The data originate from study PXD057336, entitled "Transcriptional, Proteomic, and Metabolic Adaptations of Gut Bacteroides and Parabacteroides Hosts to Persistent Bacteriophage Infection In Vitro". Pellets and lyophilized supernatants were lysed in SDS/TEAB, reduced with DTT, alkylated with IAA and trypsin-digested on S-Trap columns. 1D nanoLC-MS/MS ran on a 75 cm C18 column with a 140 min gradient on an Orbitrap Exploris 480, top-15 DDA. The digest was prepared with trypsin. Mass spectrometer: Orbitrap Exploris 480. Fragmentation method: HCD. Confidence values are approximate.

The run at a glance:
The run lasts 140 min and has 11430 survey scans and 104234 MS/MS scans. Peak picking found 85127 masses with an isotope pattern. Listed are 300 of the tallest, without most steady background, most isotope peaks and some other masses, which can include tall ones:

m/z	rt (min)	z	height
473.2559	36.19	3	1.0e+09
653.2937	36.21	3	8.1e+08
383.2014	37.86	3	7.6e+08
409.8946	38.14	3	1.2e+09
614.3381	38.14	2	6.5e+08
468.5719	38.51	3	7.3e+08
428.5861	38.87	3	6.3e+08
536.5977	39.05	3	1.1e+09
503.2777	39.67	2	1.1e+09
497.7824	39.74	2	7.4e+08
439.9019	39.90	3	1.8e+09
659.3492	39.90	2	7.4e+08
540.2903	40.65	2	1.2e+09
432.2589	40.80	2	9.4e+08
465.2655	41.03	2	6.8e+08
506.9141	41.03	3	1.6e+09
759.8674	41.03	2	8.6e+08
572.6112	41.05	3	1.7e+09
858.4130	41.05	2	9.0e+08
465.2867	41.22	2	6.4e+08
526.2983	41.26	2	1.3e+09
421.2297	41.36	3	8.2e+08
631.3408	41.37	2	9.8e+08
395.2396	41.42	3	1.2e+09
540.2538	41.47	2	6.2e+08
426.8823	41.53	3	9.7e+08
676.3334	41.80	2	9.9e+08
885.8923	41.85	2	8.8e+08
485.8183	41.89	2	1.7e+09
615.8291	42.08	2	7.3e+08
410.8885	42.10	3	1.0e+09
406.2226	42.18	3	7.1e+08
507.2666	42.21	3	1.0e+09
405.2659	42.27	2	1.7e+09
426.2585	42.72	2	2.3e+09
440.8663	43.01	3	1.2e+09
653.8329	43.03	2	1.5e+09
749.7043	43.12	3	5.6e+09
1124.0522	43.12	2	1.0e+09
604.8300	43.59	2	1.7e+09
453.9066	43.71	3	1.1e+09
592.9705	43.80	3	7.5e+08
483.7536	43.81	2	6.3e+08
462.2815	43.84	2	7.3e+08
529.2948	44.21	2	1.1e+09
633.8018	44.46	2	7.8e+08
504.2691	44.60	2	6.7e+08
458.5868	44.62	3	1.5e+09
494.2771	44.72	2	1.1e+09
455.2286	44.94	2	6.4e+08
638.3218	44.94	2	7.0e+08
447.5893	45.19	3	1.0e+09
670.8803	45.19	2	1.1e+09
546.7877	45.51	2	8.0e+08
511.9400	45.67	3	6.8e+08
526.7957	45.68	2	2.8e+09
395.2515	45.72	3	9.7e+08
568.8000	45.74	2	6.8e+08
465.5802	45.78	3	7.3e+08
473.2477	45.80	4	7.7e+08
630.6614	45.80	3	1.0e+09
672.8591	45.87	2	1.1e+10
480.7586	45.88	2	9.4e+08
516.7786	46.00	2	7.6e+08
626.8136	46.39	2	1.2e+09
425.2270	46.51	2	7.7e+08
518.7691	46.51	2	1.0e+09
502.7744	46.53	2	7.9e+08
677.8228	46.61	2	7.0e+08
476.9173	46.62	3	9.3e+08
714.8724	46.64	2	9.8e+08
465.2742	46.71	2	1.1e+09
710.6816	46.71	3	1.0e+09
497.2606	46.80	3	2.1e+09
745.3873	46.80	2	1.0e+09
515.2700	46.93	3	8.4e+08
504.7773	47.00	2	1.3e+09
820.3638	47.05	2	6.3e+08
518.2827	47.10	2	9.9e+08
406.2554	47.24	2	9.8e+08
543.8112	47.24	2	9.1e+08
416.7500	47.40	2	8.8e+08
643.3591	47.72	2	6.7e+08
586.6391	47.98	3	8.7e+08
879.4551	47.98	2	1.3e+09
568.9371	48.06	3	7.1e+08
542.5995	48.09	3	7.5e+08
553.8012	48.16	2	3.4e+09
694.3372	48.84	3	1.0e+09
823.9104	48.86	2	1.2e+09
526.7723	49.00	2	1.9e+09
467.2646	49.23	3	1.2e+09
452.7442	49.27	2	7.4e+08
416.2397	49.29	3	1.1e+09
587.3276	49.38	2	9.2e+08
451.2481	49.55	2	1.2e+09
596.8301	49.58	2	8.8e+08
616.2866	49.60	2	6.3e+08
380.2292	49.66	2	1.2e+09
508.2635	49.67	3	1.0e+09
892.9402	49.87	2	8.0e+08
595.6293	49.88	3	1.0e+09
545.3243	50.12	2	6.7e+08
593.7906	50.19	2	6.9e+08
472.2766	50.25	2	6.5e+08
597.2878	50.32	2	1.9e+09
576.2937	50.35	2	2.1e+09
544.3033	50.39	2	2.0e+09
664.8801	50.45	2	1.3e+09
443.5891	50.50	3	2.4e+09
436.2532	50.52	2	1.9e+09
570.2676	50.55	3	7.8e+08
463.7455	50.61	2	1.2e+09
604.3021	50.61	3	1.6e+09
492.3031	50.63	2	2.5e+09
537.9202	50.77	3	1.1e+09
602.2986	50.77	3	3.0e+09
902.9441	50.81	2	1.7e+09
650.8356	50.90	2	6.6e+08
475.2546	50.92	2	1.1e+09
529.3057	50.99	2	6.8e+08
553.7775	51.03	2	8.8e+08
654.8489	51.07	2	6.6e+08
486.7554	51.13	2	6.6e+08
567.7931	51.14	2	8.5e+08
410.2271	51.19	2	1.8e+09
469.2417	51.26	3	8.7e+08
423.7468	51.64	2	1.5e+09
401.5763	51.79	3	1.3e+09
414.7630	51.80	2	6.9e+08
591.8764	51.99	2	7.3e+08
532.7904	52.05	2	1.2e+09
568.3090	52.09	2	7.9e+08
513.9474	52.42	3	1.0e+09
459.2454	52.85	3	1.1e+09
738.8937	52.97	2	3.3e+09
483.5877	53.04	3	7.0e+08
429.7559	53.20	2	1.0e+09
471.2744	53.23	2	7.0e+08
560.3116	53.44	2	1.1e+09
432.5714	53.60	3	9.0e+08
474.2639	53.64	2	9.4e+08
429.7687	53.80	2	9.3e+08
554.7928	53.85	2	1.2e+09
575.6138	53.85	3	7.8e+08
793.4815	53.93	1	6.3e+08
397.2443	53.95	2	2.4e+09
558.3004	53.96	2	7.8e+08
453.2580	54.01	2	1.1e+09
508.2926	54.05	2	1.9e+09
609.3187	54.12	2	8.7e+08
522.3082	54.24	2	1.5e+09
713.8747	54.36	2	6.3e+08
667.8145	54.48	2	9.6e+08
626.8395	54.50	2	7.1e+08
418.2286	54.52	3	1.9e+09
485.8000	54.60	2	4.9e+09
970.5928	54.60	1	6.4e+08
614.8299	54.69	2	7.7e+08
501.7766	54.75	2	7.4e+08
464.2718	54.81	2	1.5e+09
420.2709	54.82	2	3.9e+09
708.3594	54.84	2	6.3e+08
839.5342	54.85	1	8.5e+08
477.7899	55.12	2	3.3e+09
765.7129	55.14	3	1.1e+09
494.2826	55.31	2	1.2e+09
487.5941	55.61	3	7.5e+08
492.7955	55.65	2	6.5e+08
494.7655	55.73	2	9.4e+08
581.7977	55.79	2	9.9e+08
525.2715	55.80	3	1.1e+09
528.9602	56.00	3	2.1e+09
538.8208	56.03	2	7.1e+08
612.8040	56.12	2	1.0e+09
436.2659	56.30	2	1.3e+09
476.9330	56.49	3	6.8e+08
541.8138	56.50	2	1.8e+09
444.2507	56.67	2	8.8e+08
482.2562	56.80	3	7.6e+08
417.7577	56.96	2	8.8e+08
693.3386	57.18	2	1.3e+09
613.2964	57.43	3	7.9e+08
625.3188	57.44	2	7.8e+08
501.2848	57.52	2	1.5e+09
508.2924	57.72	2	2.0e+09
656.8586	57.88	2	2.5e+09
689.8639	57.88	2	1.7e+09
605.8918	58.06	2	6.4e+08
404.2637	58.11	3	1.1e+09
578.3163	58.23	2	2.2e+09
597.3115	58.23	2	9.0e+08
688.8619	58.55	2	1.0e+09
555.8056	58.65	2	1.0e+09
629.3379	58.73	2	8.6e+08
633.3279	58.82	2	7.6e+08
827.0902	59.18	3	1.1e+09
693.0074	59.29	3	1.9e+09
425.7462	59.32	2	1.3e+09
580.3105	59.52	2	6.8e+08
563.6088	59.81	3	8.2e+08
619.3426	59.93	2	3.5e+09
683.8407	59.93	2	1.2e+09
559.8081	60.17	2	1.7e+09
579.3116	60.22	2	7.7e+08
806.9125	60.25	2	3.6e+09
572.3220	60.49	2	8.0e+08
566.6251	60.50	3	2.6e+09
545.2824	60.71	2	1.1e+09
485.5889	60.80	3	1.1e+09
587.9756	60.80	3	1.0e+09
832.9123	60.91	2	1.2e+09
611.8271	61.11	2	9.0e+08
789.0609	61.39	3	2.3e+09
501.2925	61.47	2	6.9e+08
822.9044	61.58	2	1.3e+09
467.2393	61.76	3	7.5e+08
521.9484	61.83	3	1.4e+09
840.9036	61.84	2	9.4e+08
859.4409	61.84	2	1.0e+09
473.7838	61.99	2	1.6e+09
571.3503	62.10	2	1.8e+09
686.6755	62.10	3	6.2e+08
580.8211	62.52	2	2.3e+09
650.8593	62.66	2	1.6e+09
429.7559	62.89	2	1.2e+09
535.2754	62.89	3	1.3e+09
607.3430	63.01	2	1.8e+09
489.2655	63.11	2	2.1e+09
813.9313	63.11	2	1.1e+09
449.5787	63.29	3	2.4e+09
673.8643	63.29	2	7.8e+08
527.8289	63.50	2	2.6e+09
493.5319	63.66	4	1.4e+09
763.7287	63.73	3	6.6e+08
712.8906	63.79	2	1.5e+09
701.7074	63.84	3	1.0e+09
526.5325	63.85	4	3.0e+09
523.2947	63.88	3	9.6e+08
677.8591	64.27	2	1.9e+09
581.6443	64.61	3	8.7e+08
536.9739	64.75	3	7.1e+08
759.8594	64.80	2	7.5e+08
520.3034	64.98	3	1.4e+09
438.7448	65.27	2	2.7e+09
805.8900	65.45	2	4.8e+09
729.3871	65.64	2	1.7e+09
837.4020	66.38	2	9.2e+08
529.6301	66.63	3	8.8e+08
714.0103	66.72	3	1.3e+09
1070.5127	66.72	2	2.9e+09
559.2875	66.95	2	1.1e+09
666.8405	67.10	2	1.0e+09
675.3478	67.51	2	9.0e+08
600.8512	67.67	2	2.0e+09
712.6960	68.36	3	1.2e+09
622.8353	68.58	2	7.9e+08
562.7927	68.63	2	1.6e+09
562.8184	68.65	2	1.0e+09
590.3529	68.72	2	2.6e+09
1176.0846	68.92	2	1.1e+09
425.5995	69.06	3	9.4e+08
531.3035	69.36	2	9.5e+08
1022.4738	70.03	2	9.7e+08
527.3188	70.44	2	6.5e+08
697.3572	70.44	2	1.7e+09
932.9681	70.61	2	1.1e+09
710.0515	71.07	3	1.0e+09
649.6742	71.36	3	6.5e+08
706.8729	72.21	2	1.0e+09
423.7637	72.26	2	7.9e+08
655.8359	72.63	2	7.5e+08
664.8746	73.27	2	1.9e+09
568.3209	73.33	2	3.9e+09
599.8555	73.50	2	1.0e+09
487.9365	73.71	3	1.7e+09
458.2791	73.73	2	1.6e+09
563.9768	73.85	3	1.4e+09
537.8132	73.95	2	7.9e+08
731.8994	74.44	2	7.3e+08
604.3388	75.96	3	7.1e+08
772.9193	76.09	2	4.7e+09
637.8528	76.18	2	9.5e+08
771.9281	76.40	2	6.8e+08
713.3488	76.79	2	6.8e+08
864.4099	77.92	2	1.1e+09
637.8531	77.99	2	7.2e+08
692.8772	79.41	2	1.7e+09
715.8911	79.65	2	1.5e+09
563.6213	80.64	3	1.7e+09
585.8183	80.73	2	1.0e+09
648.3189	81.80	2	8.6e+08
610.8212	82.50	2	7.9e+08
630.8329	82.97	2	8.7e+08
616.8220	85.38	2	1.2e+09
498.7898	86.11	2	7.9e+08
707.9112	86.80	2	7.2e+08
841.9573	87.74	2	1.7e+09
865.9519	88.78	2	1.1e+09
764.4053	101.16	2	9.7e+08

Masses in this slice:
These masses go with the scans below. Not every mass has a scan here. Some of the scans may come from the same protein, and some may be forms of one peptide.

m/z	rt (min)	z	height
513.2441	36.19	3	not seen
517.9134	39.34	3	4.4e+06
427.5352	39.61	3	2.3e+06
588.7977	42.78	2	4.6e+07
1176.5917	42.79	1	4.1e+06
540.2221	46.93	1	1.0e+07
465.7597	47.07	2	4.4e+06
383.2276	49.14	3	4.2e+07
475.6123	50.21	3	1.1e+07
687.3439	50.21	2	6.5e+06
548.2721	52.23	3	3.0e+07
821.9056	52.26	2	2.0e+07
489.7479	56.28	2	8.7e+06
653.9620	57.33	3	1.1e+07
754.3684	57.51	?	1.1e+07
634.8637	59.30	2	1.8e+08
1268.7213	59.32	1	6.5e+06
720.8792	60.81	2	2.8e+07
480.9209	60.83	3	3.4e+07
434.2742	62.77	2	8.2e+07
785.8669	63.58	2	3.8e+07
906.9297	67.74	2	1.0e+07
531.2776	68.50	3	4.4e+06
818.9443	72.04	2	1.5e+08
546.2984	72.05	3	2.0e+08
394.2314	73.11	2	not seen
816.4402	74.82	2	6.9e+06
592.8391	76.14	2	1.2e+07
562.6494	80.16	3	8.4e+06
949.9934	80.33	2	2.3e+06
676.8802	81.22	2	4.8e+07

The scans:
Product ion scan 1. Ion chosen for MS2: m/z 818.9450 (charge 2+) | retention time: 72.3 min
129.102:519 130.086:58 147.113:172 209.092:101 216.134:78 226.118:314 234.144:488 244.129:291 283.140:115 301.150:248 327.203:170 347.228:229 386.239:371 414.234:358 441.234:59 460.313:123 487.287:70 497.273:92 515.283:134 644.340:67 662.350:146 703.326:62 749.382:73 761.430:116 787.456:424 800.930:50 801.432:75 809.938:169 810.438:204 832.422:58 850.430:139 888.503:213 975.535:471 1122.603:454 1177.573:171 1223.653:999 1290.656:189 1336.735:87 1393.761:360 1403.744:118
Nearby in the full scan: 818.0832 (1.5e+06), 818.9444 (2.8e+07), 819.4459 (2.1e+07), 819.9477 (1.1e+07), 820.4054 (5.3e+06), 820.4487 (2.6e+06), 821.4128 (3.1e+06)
ID: DKGITFSTPTEIISK
Probability correct: 0.99
Fragment assignments:
  147.113 y1
  234.144 y2
  347.228 y3
  460.313 y4
  787.456 y7
  888.503 y8
  975.535 y9
  1122.603 y10
  1223.653 y11
  1336.735 y12
  1393.761 y13
  761.430 y14++
  244.129 b2
  301.150 b3
  414.234 b4
  515.283 b5
  662.350 b6
  749.382 b7
  850.430 b8
  1177.573 b11
  1290.656 b12
  1403.744 b13
  129.102 y1-H2O
  130.086 y1-NH3
  226.118 b2-H2O
  283.140 b3-H2O
  497.273 b5-H2O
  644.340 b6-H2O
  832.422 b8-H2O
  216.134 a2
  386.239 a4
  487.287 a5
  809.938 parent-H2O++
  441.234 int. PTEI
  810.438 parent-H2O++ isotope

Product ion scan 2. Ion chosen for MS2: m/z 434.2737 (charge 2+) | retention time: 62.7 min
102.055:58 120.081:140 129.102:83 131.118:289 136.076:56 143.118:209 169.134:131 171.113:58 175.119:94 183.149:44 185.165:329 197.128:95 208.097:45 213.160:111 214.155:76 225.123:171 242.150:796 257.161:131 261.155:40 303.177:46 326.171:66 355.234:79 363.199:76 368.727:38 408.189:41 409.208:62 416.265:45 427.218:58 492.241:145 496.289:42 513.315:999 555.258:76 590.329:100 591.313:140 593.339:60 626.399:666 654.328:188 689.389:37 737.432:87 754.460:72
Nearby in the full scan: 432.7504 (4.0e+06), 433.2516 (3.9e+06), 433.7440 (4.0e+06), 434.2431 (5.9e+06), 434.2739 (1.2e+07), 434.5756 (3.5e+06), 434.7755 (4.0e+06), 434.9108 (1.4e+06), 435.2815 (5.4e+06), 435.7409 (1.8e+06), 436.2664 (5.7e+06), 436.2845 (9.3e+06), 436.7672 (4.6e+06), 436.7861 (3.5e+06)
ID: LQLPIGAR
Probability correct: 0.99
Fragment assignments:
  175.119 y1
  303.177 y3
  416.265 y4
  513.315 y5
  257.161 y5++
  626.399 y6
  754.460 y7
  242.150 b2
  355.234 b3
  496.289 y5-NH3
  737.432 y7-NH3
  225.123 b2-NH3
  214.155 a2
  143.118 int. IG-CO
  171.113 int. IG

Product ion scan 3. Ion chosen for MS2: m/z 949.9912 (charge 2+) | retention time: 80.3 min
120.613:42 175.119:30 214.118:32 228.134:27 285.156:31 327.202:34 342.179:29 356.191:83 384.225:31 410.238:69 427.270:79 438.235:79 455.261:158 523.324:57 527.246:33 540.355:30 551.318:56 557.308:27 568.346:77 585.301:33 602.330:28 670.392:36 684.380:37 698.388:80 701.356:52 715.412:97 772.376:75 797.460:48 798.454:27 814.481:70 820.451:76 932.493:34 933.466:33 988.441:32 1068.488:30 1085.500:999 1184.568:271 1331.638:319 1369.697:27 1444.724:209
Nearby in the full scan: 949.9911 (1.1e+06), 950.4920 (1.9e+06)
ID: AGLNVLFVPSEAPYHER
Probability correct: 0.99
Fragment assignments:
  175.119 y1
  772.376 y6
  988.441 y8
  1085.500 y9
  1184.568 y10
  1331.638 y11
  1444.724 y12
  356.191 b4
  455.261 b5
  568.346 b6
  715.412 b7
  814.481 b8
  438.235 b5-NH3
  551.318 b6-NH3
  698.388 b7-NH3
  797.460 b8-NH3
  214.118 int. NV
  228.134 int. LN
  285.156 int. GLN
  327.202 int. LNV
  384.225 int. GLNV

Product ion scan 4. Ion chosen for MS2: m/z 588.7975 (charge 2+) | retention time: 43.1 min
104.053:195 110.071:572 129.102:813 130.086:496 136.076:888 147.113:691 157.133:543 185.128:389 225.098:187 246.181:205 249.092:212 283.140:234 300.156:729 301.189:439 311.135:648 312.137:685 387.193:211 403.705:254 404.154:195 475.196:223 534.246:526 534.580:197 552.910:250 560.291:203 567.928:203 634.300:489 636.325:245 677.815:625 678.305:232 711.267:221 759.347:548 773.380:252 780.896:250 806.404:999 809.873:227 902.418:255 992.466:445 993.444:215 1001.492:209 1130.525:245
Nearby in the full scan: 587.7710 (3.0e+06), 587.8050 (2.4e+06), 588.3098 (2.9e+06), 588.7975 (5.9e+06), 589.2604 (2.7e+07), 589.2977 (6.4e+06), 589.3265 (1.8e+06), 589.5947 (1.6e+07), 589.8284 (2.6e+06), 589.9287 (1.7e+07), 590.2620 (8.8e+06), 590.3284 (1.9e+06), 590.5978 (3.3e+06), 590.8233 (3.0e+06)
ID: LADAPASSYPGK
Probability correct: 0.90
Fragment assignments:
  147.113 y1
  301.189 y3
  806.404 y8
  403.705 y8++
  992.466 y10
  185.128 b2
  300.156 b3
  129.102 y1-H2O
  130.086 y1-NH3
  157.133 a2
  136.076 immonium Y
Probably mixed in: M[Oxidation]TYSHEVEHMC[Carbamidomethyl]VVK (3+, m/z 589.26): y2 246.181, b2 249.092, y5 636.325, y6 773.380, y7 902.418, y8 1001.492, y9 1130.525

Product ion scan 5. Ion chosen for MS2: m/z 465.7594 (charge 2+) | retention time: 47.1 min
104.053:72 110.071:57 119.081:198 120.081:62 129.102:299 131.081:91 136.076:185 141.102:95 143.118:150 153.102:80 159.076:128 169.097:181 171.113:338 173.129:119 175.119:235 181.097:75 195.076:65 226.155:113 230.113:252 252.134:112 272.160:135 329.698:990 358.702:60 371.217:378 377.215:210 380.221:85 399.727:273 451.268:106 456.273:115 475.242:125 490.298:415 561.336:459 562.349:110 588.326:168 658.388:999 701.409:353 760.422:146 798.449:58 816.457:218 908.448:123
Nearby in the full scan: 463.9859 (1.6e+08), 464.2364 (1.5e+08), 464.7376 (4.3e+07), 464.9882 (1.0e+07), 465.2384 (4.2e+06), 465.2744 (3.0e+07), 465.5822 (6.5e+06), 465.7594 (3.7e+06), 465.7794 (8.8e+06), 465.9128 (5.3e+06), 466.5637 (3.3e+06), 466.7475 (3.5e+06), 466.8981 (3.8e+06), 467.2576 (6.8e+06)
ID: TQLLYHR
Probability correct: 0.98
Fragment assignments:
  175.119 y1
  475.242 y3
  588.326 y4
  701.409 y5
  230.113 b2
  110.071 immonium H
  136.076 immonium Y

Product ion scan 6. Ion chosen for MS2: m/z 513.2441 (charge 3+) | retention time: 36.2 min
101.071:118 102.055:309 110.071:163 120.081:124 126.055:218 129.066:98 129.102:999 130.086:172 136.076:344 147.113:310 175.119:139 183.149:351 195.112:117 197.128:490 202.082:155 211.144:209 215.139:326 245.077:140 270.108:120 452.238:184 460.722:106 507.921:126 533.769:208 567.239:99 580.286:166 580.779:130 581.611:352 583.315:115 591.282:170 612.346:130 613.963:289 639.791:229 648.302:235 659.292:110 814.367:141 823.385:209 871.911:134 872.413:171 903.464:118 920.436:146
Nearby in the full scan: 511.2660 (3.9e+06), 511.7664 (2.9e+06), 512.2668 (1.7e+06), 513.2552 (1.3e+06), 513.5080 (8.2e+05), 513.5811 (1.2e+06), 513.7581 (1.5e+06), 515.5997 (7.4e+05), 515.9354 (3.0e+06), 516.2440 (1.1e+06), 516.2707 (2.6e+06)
ID: ELNDYYQAHKEK
Probability correct: 0.90
Fragment assignments:
  147.113 y1
  612.346 y5
  903.464 y7
  452.238 y7++
  533.769 y8++
  591.282 y9++
  648.302 y10++
  129.102 y1-H2O
  130.086 y1-NH3
  639.791 y10-NH3++
  102.055 a1
  215.139 a2
  101.071 immonium Q
  110.071 immonium H
  136.076 immonium Y

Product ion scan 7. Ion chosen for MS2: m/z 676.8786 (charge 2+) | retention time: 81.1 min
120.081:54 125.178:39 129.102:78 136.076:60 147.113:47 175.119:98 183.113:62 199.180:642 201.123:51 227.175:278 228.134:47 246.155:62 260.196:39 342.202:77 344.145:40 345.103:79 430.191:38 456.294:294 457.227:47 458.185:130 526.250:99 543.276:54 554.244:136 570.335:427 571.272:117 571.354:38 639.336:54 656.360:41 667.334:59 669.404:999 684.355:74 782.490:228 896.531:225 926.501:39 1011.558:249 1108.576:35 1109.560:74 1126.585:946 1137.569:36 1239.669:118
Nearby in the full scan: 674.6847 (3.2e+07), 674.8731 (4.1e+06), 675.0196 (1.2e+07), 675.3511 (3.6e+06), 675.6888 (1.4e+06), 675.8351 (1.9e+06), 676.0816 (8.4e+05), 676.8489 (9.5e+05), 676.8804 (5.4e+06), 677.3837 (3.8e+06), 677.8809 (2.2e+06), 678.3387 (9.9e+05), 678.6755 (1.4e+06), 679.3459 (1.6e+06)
ID: ILDDNIVNPLAR
Probability correct: 0.99
Fragment assignments:
  175.119 y1
  246.155 y2
  456.294 y4
  570.335 y5
  669.404 y6
  782.490 y7
  896.531 y8
  1011.558 y9
  1126.585 y10
  1239.669 y11
  227.175 b2
  342.202 b3
  457.227 b4
  571.272 b5
  684.355 b6
  1108.576 y10-H2O
  1109.560 y10-NH3
  554.244 b5-NH3
  667.334 b6-NH3
  199.180 a2
  543.276 a5
  656.360 a6
  228.134 int. NI
  344.145 int. LDD
  345.103 int. DDN
  458.185 int. LDDN

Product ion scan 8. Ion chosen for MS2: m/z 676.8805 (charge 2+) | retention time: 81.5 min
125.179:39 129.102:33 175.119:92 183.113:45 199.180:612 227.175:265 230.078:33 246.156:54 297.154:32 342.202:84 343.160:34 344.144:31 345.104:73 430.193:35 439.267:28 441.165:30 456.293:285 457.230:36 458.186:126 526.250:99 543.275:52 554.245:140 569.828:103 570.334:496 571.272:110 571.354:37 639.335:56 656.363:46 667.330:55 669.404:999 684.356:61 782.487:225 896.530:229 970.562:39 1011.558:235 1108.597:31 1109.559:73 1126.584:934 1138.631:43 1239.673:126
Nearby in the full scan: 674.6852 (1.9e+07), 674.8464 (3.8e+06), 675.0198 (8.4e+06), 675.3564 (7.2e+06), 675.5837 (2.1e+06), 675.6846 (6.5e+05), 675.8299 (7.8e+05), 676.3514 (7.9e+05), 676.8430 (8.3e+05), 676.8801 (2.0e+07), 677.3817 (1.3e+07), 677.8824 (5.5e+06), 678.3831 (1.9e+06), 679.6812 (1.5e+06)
Same precursor as scan 7 and at about the same time. Recurring here: that scan's y4, y5, y6, y7, y8, y9, y10 and y11.
ID: ILDDNIVNPLAR
Probability correct: 0.99
Fragment assignments:
  175.119 y1
  246.156 y2
  456.293 y4
  570.334 y5
  669.404 y6
  782.487 y7
  896.530 y8
  1011.558 y9
  1126.584 y10
  1239.673 y11
  227.175 b2
  342.202 b3
  457.230 b4
  571.272 b5
  684.356 b6
  439.267 y4-NH3
  1109.559 y10-NH3
  554.245 b5-NH3
  667.330 b6-NH3
  199.180 a2
  543.275 a5
  656.363 a6
  230.078 int. DN
  343.160 int. DNI
  344.144 int. LDD
  345.104 int. DDN
  458.186 int. LDDN

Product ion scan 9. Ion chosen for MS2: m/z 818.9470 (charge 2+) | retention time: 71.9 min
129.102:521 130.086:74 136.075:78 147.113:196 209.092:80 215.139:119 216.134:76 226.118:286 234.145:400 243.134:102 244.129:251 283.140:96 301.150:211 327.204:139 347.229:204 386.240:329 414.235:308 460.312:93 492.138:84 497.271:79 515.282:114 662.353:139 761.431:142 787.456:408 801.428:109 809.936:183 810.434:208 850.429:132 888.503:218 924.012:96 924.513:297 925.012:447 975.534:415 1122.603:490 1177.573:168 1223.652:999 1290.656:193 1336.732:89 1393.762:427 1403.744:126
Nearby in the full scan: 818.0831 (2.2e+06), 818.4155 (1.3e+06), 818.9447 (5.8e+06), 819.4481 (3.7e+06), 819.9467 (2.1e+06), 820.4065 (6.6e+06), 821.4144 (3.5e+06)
The same precursor as scan 1 and at about the same time. Recurring here: scan 1's y7, y8, y9, y10, y11, y12, y13 and y14++.
ID: DKGITFSTPTEIISK
Probability correct: 0.99
Fragment assignments:
  147.113 y1
  234.145 y2
  347.229 y3
  460.312 y4
  787.456 y7
  888.503 y8
  975.534 y9
  1122.603 y10
  1223.652 y11
  1336.732 y12
  1393.762 y13
  761.431 y14++
  244.129 b2
  301.150 b3
  414.235 b4
  515.282 b5
  662.353 b6
  850.429 b8
  1177.573 b11
  1290.656 b12
  1403.744 b13
  129.102 y1-H2O
  130.086 y1-NH3
  226.118 b2-H2O
  283.140 b3-H2O
  497.271 b5-H2O
  216.134 a2
  386.240 a4
  809.936 parent-H2O++
  810.434 parent-NH3++
  215.139 int. IT
  243.134 int. EI

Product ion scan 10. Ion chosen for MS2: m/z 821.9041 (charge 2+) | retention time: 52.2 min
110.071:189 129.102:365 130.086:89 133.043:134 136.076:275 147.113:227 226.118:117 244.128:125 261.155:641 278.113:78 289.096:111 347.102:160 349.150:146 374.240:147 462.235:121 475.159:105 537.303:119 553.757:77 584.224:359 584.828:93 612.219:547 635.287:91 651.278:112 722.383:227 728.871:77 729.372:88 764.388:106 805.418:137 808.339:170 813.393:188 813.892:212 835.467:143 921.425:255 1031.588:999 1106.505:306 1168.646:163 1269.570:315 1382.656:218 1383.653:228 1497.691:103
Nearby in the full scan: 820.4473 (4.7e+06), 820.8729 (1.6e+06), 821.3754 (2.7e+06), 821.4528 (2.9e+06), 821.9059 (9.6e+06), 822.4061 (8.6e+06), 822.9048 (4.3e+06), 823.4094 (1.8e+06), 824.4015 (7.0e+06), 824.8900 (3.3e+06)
ID: DAC[Carbamidomethyl]QHPVIGQYINK
Probability correct: 0.99
Fragment assignments:
  147.113 y1
  261.155 y2
  374.240 y3
  537.303 y4
  722.383 y6
  835.467 y7
  1031.588 y9
  1168.646 y10
  584.828 y10++
  728.871 y12++
  764.388 y13++
  347.102 b3
  475.159 b4
  612.219 b5
  808.339 b7
  921.425 b8
  1106.505 b10
  553.757 b10++
  1269.570 b11
  635.287 b11++
  1382.656 b12
  129.102 y1-H2O
  130.086 y1-NH3
  244.128 y2-NH3
  584.224 a5
  813.393 parent-NH3++
  289.096 int. C[Carbamidomethyl]Q
  349.150 int. GQY
  462.235 int. IGQY
  110.071 immonium H
  133.043 immonium C(cam)
  136.076 immonium Y
  729.372 y12++ isotope
  813.892 parent-NH3++ isotope
  1383.653 b12 isotope

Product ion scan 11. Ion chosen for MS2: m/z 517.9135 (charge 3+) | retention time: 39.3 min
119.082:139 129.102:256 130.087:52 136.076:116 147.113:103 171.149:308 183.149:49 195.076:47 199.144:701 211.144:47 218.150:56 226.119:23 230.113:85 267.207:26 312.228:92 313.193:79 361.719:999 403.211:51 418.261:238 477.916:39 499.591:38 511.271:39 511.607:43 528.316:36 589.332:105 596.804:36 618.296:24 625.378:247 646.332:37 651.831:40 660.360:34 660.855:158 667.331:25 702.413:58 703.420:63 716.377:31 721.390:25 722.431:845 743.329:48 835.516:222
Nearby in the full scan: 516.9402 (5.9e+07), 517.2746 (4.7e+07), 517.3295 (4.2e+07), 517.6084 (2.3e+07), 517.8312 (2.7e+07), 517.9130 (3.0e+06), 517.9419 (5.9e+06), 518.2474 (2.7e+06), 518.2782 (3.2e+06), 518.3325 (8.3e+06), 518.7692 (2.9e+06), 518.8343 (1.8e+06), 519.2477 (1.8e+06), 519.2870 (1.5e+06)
ID: DRELNDYYQAHK
Probability correct: 0.90
Fragment assignments:
  147.113 y1
  646.332 y5
  743.329 b6
  129.102 y1-H2O
  130.087 y1-NH3
  136.076 immonium Y
Probably mixed in: VVLPPQKPR (2+, m/z 517.33): b2 199.144, b3 312.228, y5 625.378, y6 722.431, y7 835.516

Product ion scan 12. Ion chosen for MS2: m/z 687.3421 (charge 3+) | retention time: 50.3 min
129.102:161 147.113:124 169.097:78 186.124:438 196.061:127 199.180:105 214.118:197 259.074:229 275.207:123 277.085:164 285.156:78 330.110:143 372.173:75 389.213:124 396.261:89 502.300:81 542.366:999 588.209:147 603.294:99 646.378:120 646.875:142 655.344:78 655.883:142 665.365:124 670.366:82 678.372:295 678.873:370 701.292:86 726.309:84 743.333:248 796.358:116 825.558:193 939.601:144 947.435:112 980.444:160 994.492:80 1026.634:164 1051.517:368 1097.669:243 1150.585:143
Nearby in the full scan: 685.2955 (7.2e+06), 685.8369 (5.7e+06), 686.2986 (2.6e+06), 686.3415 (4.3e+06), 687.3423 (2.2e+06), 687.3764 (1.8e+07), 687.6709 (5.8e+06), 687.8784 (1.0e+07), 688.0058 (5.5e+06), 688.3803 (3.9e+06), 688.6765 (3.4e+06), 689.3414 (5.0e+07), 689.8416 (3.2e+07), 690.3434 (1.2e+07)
ID: no reliable match
Some peaks fit a peptide that may have been co-isolated: NVTAENNPAVGGNSAYINQK (3+, m/z 687.67): y1 147.113, b2 214.118, y3 389.213, y4 502.300, y5 665.365, b7 743.333, y9 994.492, y10 1051.517, y11 1150.585

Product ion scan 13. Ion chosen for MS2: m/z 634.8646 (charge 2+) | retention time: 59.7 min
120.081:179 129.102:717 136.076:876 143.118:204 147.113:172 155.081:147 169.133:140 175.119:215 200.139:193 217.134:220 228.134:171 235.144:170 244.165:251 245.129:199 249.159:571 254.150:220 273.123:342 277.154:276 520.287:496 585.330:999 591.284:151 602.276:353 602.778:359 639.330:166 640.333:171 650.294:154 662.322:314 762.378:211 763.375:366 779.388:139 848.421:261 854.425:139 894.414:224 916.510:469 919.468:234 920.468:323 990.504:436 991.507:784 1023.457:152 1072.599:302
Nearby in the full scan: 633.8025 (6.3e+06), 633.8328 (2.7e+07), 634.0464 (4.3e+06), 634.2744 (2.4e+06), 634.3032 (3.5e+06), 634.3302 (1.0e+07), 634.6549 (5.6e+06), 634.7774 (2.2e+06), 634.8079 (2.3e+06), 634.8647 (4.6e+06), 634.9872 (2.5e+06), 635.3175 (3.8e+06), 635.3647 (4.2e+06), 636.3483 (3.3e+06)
ID: VPGVGTVSISGAPK
Probability correct: 0.90
Fragment assignments:
  147.113 y1
  244.165 y2
  916.510 y10
  1072.599 y12
  585.330 y13++
  254.150 b3
  129.102 y1-H2O
  169.133 a2

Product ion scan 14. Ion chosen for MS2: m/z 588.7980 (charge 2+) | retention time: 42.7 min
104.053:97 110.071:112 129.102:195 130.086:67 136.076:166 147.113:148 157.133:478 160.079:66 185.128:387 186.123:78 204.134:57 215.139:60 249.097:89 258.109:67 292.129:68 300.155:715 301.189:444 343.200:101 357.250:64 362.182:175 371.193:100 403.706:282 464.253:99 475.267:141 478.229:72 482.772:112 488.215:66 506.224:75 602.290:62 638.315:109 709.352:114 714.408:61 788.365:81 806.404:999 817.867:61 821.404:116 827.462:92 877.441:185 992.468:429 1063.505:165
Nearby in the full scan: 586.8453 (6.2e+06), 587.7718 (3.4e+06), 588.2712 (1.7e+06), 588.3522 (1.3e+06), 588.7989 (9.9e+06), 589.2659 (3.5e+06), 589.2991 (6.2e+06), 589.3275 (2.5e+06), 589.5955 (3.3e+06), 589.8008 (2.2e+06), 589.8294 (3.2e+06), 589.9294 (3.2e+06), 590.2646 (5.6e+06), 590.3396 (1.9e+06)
The same precursor as scan 4 and at about the same time. The peaks in common include that scan's b2, b3, y1, y3, y8, y8++ and y10.
ID: LADAPASSYPGK
Probability correct: 0.99
Fragment assignments:
  147.113 y1
  204.134 y2
  301.189 y3
  464.253 y4
  638.315 y6
  709.352 y7
  806.404 y8
  403.706 y8++
  877.441 y9
  992.468 y10
  1063.505 y11
  185.128 b2
  300.155 b3
  371.193 b4
  129.102 y1-H2O
  130.086 y1-NH3
  186.123 y2-H2O
  157.133 a2
  343.200 a4
  258.109 int. ADA
  506.224 int. PASSY
  136.076 immonium Y

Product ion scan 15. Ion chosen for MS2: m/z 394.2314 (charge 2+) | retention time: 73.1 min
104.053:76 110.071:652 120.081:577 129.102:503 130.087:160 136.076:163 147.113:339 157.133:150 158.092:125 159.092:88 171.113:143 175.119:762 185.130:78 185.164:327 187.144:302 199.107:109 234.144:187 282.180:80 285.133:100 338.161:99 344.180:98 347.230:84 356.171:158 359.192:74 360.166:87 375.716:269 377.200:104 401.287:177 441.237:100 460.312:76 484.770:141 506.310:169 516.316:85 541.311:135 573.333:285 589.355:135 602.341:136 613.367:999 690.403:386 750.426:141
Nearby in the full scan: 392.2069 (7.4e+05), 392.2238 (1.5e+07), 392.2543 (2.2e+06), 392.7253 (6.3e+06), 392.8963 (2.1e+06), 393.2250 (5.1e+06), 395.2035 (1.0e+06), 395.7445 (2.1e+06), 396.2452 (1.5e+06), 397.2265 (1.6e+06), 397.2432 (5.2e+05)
Compared with scan 1, this peptide measures about 849.43 Da lighter. Shared peaks include scan 1's y1, y2, y3 and y4. Shifted by that mass: that scan's b12 to 441.237 (b4 here).
ID: PTEIISK
Probability correct: 0.99
Fragment assignments:
  147.113 y1
  234.144 y2
  347.230 y3
  460.312 y4
  589.355 y5
  690.403 y6
  199.107 b2
  441.237 b4
  129.102 y1-H2O
  130.087 y1-NH3
  171.113 a2

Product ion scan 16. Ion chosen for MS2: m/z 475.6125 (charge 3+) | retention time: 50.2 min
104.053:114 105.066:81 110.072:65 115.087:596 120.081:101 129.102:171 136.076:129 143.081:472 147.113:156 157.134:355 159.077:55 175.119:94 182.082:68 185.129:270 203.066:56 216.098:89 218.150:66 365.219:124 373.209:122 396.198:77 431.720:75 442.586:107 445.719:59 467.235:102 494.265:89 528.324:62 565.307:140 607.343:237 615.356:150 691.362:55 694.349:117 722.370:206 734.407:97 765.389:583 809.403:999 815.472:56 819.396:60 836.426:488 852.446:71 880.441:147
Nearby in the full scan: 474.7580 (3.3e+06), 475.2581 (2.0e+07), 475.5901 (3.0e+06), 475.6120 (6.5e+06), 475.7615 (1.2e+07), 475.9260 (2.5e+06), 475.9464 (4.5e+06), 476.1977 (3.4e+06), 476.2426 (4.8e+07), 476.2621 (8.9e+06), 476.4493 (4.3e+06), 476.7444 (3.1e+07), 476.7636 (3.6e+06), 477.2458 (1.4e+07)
ID: VPGVGTVSISGAPKR
Probability correct: 0.90
Fragment assignments:
  175.119 y1
  528.324 y5
  615.356 y6
  815.472 y8
  442.586 y14+++
Probably mixed in: AASDLEFAK (2+, m/z 476.24): b2 143.081, y1 147.113, y2 218.150, y3 365.219, y5 607.343, y6 722.370, y7 809.403, y8 880.441

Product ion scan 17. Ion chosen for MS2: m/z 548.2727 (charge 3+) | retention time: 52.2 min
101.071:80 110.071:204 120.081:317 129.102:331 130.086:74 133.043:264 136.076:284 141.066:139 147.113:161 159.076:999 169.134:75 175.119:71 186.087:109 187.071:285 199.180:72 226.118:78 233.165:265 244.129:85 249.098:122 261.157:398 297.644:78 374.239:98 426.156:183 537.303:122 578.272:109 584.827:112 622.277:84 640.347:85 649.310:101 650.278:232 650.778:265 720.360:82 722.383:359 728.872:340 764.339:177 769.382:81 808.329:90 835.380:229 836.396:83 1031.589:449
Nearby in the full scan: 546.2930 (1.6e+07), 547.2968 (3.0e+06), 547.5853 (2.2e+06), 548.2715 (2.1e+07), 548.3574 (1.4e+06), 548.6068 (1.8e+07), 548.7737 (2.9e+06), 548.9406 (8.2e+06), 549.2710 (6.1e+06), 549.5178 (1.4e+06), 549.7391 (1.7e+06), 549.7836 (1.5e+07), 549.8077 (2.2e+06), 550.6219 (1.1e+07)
The same neutral mass as scan 10, in a different charge state and at about the same time. Shared peaks include scan 10's y1, y2, y3, y4, y6, y9, y10++ and y12++.
ID: DAC[Carbamidomethyl]QHPVIGQYINK
Probability correct: 0.99
Fragment assignments:
  147.113 y1
  261.157 y2
  374.239 y3
  537.303 y4
  722.383 y6
  1031.589 y9
  584.827 y10++
  728.872 y12++
  187.071 b2
  129.102 y1-H2O
  130.086 y1-NH3
  244.129 y2-NH3
  640.347 y11-NH3++
  720.360 y12-NH3++
  159.076 a2
  186.087 int. GQ
  426.156 int. C[Carbamidomethyl]QH
  101.071 immonium Q
  110.071 immonium H
  133.043 immonium C(cam)
  136.076 immonium Y

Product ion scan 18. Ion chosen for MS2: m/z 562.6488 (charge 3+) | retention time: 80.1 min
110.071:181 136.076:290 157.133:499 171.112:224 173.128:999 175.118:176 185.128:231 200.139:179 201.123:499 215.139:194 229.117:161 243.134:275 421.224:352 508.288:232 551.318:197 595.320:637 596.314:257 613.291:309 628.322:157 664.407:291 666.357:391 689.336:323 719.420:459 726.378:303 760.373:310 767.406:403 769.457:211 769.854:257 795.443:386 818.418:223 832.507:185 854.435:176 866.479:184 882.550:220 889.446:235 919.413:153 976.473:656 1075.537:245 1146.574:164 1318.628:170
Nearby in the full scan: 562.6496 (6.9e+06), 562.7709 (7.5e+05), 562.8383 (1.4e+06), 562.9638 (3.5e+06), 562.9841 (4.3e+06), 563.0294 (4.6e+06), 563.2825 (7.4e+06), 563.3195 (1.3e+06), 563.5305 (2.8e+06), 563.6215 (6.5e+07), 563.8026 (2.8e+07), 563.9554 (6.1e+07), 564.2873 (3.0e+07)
ID: LALHGLNLSTASGYLR
Probability correct: 0.99
Fragment assignments:
  175.118 y1
  508.288 y4
  595.320 y5
  666.357 y6
  767.406 y7
  854.435 y8
  185.128 b2
  719.420 b7
  832.507 b8
  157.133 a2
  110.071 immonium H
  136.076 immonium Y
Probably mixed in: IGTVGDAVSYIEEHAK (3+, m/z 563.62): b2 171.112, y5 613.291, y6 726.378, y7 889.446, y8 976.473, y9 1075.537, y10 1146.574, y12 1318.628

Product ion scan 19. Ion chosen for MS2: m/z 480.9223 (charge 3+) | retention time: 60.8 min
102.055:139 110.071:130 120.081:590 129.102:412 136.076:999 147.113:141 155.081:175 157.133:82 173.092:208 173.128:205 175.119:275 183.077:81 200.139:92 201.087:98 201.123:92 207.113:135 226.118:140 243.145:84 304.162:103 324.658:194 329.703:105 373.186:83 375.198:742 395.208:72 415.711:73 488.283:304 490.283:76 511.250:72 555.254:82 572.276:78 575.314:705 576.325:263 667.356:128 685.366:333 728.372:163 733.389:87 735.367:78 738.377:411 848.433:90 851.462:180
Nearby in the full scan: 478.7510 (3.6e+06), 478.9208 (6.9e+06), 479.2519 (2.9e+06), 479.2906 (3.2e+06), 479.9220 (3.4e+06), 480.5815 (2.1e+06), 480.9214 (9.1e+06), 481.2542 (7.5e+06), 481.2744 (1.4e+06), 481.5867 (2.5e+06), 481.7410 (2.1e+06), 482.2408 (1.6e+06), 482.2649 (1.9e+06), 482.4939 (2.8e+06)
ID: EAFNKLYSIAER
Probability correct: 0.99
Fragment assignments:
  175.119 y1
  304.162 y2
  375.198 y3
  488.283 y4
  575.314 y5
  738.377 y6
  851.462 y7
  490.283 y8++
  201.087 b2
  183.077 b2-H2O
  685.366 b6-H2O
  848.433 b7-H2O
  102.055 a1
  173.092 a2
  173.128 int. SI-CO
  201.123 int. SI
  243.145 int. NK
  120.081 immonium F
  136.076 immonium Y

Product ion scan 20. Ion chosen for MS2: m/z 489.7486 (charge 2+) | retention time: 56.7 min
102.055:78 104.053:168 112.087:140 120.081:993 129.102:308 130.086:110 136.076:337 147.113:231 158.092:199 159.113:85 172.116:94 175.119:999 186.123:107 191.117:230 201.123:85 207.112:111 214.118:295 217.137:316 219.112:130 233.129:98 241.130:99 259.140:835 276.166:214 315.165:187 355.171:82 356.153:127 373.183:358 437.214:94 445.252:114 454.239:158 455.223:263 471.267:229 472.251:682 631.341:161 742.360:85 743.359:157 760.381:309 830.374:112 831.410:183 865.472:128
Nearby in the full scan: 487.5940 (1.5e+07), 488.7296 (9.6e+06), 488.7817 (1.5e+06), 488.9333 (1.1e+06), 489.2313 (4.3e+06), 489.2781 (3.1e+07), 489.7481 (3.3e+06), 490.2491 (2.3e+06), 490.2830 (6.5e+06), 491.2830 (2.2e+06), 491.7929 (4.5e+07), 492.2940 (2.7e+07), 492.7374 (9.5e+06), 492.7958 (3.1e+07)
ID: FAEDVLER
Probability correct: 0.99
Fragment assignments:
  175.119 y1
  631.341 y5
  760.381 y6
  831.410 y7
  219.112 b2
  158.092 y1-NH3
  742.360 y6-H2O
  743.359 y6-NH3
  191.117 a2
  102.055 immonium E
  112.087 immonium R-NH3
  120.081 immonium F

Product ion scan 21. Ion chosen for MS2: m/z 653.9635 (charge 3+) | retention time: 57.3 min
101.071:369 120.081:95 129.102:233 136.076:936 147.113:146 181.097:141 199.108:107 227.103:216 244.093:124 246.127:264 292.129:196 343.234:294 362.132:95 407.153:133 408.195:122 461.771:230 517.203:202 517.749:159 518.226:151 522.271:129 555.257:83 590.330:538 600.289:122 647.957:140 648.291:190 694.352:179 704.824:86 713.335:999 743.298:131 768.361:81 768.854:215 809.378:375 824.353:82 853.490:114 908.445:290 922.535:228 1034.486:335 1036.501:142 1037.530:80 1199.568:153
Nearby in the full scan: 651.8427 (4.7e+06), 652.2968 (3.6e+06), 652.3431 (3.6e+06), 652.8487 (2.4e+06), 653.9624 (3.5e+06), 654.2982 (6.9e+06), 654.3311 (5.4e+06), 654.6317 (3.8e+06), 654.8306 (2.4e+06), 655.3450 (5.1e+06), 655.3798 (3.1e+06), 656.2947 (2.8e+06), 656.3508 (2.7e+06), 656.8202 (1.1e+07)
ID: QDYQPEYQVDFDREK
Probability correct: 0.99
Fragment assignments:
  147.113 y1
  694.352 y5
  809.378 y6
  908.445 y7
  1036.501 y8
  1199.568 y9
  600.289 y9++
  713.335 y11++
  244.093 b2
  407.153 b3
  129.102 y1-H2O
  704.824 y11-NH3++
  768.361 y12-H2O++
  768.854 y12-NH3++
  517.203 b4-H2O
  743.298 b6-H2O
  101.071 a1
  647.957 parent-H2O+++
  648.291 parent-NH3+++
  199.108 int. PE-CO
  227.103 int. PE
  292.129 int. YQ
  518.226 int. YQPE
  120.081 immonium F
  136.076 immonium Y

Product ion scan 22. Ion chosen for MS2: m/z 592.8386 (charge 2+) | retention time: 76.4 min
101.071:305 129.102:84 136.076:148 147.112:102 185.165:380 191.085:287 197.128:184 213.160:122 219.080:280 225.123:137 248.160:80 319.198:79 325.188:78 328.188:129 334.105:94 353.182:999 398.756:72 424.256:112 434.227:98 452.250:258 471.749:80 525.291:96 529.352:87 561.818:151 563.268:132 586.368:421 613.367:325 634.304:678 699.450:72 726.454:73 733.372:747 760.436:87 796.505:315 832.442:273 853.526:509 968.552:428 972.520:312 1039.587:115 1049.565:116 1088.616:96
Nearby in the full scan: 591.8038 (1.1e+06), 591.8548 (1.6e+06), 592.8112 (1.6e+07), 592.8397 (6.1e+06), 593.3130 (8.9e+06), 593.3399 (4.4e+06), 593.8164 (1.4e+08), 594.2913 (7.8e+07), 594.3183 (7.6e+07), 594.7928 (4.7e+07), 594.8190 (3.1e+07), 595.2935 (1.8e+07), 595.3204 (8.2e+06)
ID: VIDMLPQLQK
Probability correct: 0.99
Fragment assignments:
  147.112 y1
  613.367 y5
  726.454 y6
  972.520 y8
  213.160 b2
  328.188 b3
  129.102 y1-H2O
  185.165 a2
  101.071 immonium Q
Probably mixed in: M[Oxidation]ADGPLGGLLAR (2+, m/z 593.82): b2 219.080, b3 334.105, y6 586.368, y7 699.450, y8 796.505, y9 853.526, y10 968.552, y11 1039.587

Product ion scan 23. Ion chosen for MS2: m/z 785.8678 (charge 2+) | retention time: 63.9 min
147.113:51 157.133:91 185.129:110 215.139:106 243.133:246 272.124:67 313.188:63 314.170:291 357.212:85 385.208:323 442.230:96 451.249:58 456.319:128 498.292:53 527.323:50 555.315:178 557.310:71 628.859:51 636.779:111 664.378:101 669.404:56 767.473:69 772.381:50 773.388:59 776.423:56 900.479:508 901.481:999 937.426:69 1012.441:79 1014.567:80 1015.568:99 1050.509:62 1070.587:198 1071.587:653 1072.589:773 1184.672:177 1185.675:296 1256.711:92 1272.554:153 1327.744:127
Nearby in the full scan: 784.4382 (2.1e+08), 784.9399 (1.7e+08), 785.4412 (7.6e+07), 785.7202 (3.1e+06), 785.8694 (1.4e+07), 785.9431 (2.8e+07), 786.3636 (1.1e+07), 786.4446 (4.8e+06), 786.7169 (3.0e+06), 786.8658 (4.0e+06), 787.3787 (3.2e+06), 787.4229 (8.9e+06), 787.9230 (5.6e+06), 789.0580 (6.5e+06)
ID: ALNPYTQNDEFMK
Probability correct: 0.90
Fragment assignments:
  147.113 y1
  1012.441 y8
  1272.554 y10
  636.779 y10++
  185.129 b2
  157.133 a2
Probably mixed in: LEAAIGIPEEELRK (2+, m/z 784.44): b2 243.133, b3 314.170, b4 385.208, b5 498.292, b6 555.315, y7 900.479, y9 1070.587

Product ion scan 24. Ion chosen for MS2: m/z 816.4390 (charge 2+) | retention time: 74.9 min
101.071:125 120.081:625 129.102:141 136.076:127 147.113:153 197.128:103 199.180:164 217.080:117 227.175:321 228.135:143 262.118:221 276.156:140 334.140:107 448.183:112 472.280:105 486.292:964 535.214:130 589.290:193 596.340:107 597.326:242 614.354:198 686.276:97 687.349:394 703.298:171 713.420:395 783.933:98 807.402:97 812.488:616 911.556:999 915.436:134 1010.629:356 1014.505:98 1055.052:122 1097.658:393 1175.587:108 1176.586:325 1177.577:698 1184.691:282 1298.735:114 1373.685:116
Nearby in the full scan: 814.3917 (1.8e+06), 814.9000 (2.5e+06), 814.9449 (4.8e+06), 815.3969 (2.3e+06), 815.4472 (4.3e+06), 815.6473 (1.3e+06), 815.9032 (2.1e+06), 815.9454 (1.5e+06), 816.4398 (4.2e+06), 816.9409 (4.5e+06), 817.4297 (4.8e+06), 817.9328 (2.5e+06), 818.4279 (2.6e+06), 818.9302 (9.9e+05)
ID: ADFNSSVVVVQPIEK
Probability correct: 0.99
Fragment assignments:
  147.113 y1
  276.156 y2
  486.292 y4
  614.354 y5
  713.420 y6
  812.488 y7
  911.556 y8
  1010.629 y9
  1097.658 y10
  1184.691 y11
  1298.735 y12
  334.140 b3
  448.183 b4
  535.214 b5
  129.102 y1-H2O
  596.340 y5-H2O
  597.326 y5-NH3
  703.298 b7-H2O
  228.135 int. VQ
  262.118 int. FN
  101.071 immonium Q
  120.081 immonium F

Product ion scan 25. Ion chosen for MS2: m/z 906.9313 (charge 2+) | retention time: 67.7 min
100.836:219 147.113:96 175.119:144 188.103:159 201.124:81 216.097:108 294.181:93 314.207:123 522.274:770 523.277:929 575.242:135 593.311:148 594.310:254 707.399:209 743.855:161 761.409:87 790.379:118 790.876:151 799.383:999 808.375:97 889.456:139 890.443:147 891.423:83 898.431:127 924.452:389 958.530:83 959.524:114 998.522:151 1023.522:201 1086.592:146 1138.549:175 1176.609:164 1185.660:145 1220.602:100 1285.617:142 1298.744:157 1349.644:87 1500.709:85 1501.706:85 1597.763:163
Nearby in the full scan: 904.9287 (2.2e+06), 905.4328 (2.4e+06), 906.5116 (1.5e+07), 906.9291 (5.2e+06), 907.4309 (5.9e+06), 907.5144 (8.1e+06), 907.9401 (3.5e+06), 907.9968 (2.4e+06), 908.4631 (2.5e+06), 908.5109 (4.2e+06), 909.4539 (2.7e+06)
ID: NTPGGTFDVGNNTYSLR
Probability correct: 0.90
Fragment assignments:
  175.119 y1
  924.452 y8
  1023.522 y9
  1138.549 y10
  1285.617 y11
  1500.709 y14
  1597.763 y15
  799.383 y15++
  216.097 b2
  790.379 y15-H2O++
  790.876 y15-NH3++
  188.103 a2
  575.242 int. PGGTFD
  1501.706 y14 isotope

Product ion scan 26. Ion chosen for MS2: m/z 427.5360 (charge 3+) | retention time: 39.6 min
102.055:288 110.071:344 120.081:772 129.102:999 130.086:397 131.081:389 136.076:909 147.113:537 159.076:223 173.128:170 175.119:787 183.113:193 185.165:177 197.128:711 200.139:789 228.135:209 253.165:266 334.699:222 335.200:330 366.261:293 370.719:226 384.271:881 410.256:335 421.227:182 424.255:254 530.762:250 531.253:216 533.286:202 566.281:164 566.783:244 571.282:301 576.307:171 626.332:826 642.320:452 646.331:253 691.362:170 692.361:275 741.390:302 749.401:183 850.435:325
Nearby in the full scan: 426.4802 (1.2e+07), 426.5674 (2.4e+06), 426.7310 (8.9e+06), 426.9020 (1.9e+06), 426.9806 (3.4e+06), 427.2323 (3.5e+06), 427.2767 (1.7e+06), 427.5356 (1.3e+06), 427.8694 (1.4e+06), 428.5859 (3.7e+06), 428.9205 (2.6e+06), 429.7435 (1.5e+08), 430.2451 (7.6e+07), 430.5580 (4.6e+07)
ID: ELNDYYQAHK
Probability correct: 0.60
Fragment assignments:
  147.113 y1
  646.331 y5
  129.102 y1-H2O
  130.086 y1-NH3
  102.055 a1
  110.071 immonium H
  136.076 immonium Y
Probably mixed in: VRGEEAVISADDSKVK (4+, m/z 426.48): b5 571.282, b6 642.320, y6 691.362, b7 741.390

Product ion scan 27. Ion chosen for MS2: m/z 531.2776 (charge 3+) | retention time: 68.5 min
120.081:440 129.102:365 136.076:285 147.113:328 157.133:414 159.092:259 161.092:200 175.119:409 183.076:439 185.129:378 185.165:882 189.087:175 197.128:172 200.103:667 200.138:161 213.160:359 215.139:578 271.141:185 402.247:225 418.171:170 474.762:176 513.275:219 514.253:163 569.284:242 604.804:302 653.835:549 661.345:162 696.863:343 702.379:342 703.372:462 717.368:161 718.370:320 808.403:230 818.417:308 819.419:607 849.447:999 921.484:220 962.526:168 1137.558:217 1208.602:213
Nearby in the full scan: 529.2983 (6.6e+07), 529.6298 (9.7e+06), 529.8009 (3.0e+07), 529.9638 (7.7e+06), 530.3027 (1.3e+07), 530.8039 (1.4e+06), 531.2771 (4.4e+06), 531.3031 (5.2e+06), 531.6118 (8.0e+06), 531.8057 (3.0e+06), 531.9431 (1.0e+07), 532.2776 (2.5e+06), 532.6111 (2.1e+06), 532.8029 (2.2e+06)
ID: AQALASELTDKWMK
Probability correct: 0.99
Fragment assignments:
  147.113 y1
  808.403 y6
  921.484 y7
  1137.558 y9
  569.284 y9++
  1208.602 y10
  604.804 y10++
  661.345 y11++
  696.863 y12++
  200.103 b2
  271.141 b3
  129.102 y1-H2O
  183.076 b2-NH3
  159.092 immonium W

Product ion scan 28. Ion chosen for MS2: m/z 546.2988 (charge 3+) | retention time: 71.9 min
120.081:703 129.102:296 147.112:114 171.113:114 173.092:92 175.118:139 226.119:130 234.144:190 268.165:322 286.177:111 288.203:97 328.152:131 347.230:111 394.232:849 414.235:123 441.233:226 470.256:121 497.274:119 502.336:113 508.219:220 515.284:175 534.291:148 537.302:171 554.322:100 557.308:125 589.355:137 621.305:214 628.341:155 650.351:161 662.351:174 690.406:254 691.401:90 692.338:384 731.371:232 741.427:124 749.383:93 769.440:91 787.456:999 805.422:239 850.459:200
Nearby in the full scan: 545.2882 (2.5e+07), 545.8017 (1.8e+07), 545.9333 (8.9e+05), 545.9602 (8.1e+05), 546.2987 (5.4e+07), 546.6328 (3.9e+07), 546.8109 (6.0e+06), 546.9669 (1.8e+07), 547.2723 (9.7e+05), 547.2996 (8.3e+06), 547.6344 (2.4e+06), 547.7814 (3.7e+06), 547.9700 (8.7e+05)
The same neutral mass as scan 1, in a different charge state and at about the same time. Shared peaks include scan 1's b4, b5, b6, b7, y1, y2, y3 and y7.
ID: DKGITFSTPTEIISK
Probability correct: 0.99
Fragment assignments:
  147.112 y1
  234.144 y2
  347.230 y3
  589.355 y5
  690.406 y6
  787.456 y7
  394.232 y7++
  414.235 b4
  515.284 b5
  662.351 b6
  749.383 b7
  129.102 y1-H2O
  286.177 y5-H2O++
  769.440 y7-H2O
  226.119 b2-H2O
  497.274 b5-H2O
  731.371 b7-H2O
  171.113 int. GI
  328.152 int. PTE
  441.233 int. PTEI
  554.322 int. PTEII
  120.081 immonium F

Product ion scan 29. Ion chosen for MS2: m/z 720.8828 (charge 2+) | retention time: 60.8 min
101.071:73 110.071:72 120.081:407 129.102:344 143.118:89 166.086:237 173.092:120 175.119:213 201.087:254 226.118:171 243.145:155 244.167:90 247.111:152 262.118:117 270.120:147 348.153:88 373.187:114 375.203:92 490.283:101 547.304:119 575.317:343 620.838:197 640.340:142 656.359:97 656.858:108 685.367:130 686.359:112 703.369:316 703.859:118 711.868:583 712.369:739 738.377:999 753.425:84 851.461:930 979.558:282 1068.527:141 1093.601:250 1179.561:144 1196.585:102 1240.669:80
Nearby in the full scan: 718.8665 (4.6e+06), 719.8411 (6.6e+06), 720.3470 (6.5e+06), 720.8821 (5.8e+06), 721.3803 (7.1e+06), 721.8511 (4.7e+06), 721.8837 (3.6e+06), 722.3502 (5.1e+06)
The same neutral mass as scan 19, at another charge and at about the same time. Recurring here: scan 19's b2, y1, y3, y5, y6, y7 and y8++.
ID: EAFNKLYSIAER
Probability correct: 0.90
Fragment assignments:
  175.119 y1
  375.203 y3
  575.317 y5
  738.377 y6
  851.461 y7
  979.558 y8
  490.283 y8++
  1093.601 y9
  547.304 y9++
  1240.669 y10
  620.838 y10++
  656.359 y11++
  201.087 b2
  348.153 b3
  685.367 b6-H2O
  686.359 b6-NH3
  173.092 a2
  711.868 parent-H2O++
  712.369 parent-NH3++
  243.145 int. NK
  262.118 int. FN
  120.081 immonium F
  656.858 y11++ isotope
Probably mixed in: VM[Oxidation]QGEEIGTLVHN (2+, m/z 721.85): b2 247.111, y2 270.120, y6 640.340, y7 753.425, y10 1068.527, y11 1196.585

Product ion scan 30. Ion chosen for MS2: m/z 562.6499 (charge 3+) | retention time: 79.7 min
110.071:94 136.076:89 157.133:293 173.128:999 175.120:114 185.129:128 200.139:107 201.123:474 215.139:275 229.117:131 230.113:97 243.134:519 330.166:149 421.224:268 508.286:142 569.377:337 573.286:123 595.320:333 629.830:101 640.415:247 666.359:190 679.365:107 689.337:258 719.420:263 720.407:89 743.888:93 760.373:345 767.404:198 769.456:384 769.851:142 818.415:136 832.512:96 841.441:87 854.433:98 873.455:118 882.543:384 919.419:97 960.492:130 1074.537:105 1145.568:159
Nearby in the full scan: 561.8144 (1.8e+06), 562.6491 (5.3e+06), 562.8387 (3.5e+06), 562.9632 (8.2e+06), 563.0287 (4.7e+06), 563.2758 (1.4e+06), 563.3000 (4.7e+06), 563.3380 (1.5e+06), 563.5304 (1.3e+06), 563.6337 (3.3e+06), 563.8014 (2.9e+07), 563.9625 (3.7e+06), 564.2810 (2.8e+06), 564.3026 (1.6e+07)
Same precursor as scan 18 and at about the same time. Recurring here: scan 18's b7, b8, y1, y4, y5, y6, y7 and y8.
ID: LALHGLNLSTASGYLR
Probability correct: 0.99
Fragment assignments:
  175.120 y1
  508.286 y4
  595.320 y5
  666.359 y6
  767.404 y7
  854.433 y8
  185.129 b2
  719.420 b7
  832.512 b8
  157.133 a2
  110.071 immonium H
  136.076 immonium Y
Probably mixed in: SLEVIANSLAGFNHSK (3+, m/z 562.96): b2 201.123, b3 330.166, y6 689.337, y7 760.373, y8 873.455, y9 960.492, y10 1074.537, y11 1145.568

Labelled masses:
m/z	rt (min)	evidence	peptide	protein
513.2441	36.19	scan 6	ELNDYYQAHKEK	mdtB
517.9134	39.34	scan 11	DRELNDYYQAHK	mdtB
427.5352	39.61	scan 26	ELNDYYQAHK (uncertain)	mdtB, if the peptide is right
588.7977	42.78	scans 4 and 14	LADAPASSYPGK	uxaB
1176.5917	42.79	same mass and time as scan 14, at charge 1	LADAPASSYPGK	uxaB
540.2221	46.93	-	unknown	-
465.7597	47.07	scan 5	TQLLYHR	uxaB
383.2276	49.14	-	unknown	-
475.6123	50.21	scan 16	VPGVGTVSISGAPKR	mdtB
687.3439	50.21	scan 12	unknown	-
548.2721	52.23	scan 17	DAC[Carbamidomethyl]QHPVIGQYINK	uxaB
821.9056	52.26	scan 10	DAC[Carbamidomethyl]QHPVIGQYINK	uxaB
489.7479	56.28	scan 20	FAEDVLER	uxaB
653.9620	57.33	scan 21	QDYQPEYQVDFDREK	mdtB
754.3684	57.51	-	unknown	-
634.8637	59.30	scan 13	VPGVGTVSISGAPK	mdtB
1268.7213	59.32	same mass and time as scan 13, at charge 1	VPGVGTVSISGAPK	mdtB
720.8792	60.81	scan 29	EAFNKLYSIAER	Alpha-amylase (A0AB37M7D3)
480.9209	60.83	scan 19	EAFNKLYSIAER	Alpha-amylase (A0AB37M7D3)
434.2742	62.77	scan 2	LQLPIGAR	mdtB
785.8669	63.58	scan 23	ALNPYTQNDEFMK	uxaB
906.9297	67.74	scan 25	NTPGGTFDVGNNTYSLR	mdtB
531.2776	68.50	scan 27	AQALASELTDKWMK	mdtB
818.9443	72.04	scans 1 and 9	DKGITFSTPTEIISK	Alpha-amylase (A0AB37M7D3)
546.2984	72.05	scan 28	DKGITFSTPTEIISK	Alpha-amylase (A0AB37M7D3)
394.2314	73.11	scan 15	PTEIISK	Alpha-amylase (A0AB37M7D3)
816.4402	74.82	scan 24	ADFNSSVVVVQPIEK	uxaB
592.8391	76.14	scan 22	VIDMLPQLQK	mdtB
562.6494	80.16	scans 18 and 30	LALHGLNLSTASGYLR	mdtB
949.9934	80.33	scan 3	AGLNVLFVPSEAPYHER	uxaB
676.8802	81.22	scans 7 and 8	ILDDNIVNPLAR	mdtB

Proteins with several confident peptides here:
- Scans 1, 9, 15, 19, 28 and 29: 3 peptides of Alpha-amylase (DWZ32_19235, A0AB37M7D3, Bacteroides intestinalis). These scans cover residues 269-283 and 316-327 of its 466 residues.
- Scans 2, 6, 7, 8, 11, 13, 16, 18, 21, 22, 25, 27 and 30: 11 peptides of Multidrug resistance protein MdtB (mdtB, A0A6N2RBE3, Bacteroides intestinalis). These scans cover residues 155-181, 212-228, 298-307, 566-573, 577-590, 713-743 and 1036-1049 of its 1056 residues. Scan 26 may belong here too.
- Scans 3, 4, 5, 10, 14, 17, 20, 23 and 24: 7 peptides of Altronate oxidoreductase (uxaB, A0A6N2TWS0, Bacteroides intestinalis). These scans cover residues 42-56, 94-106, 133-144, 146-152, 263-279, 305-318 and 338-345 of its 479 residues.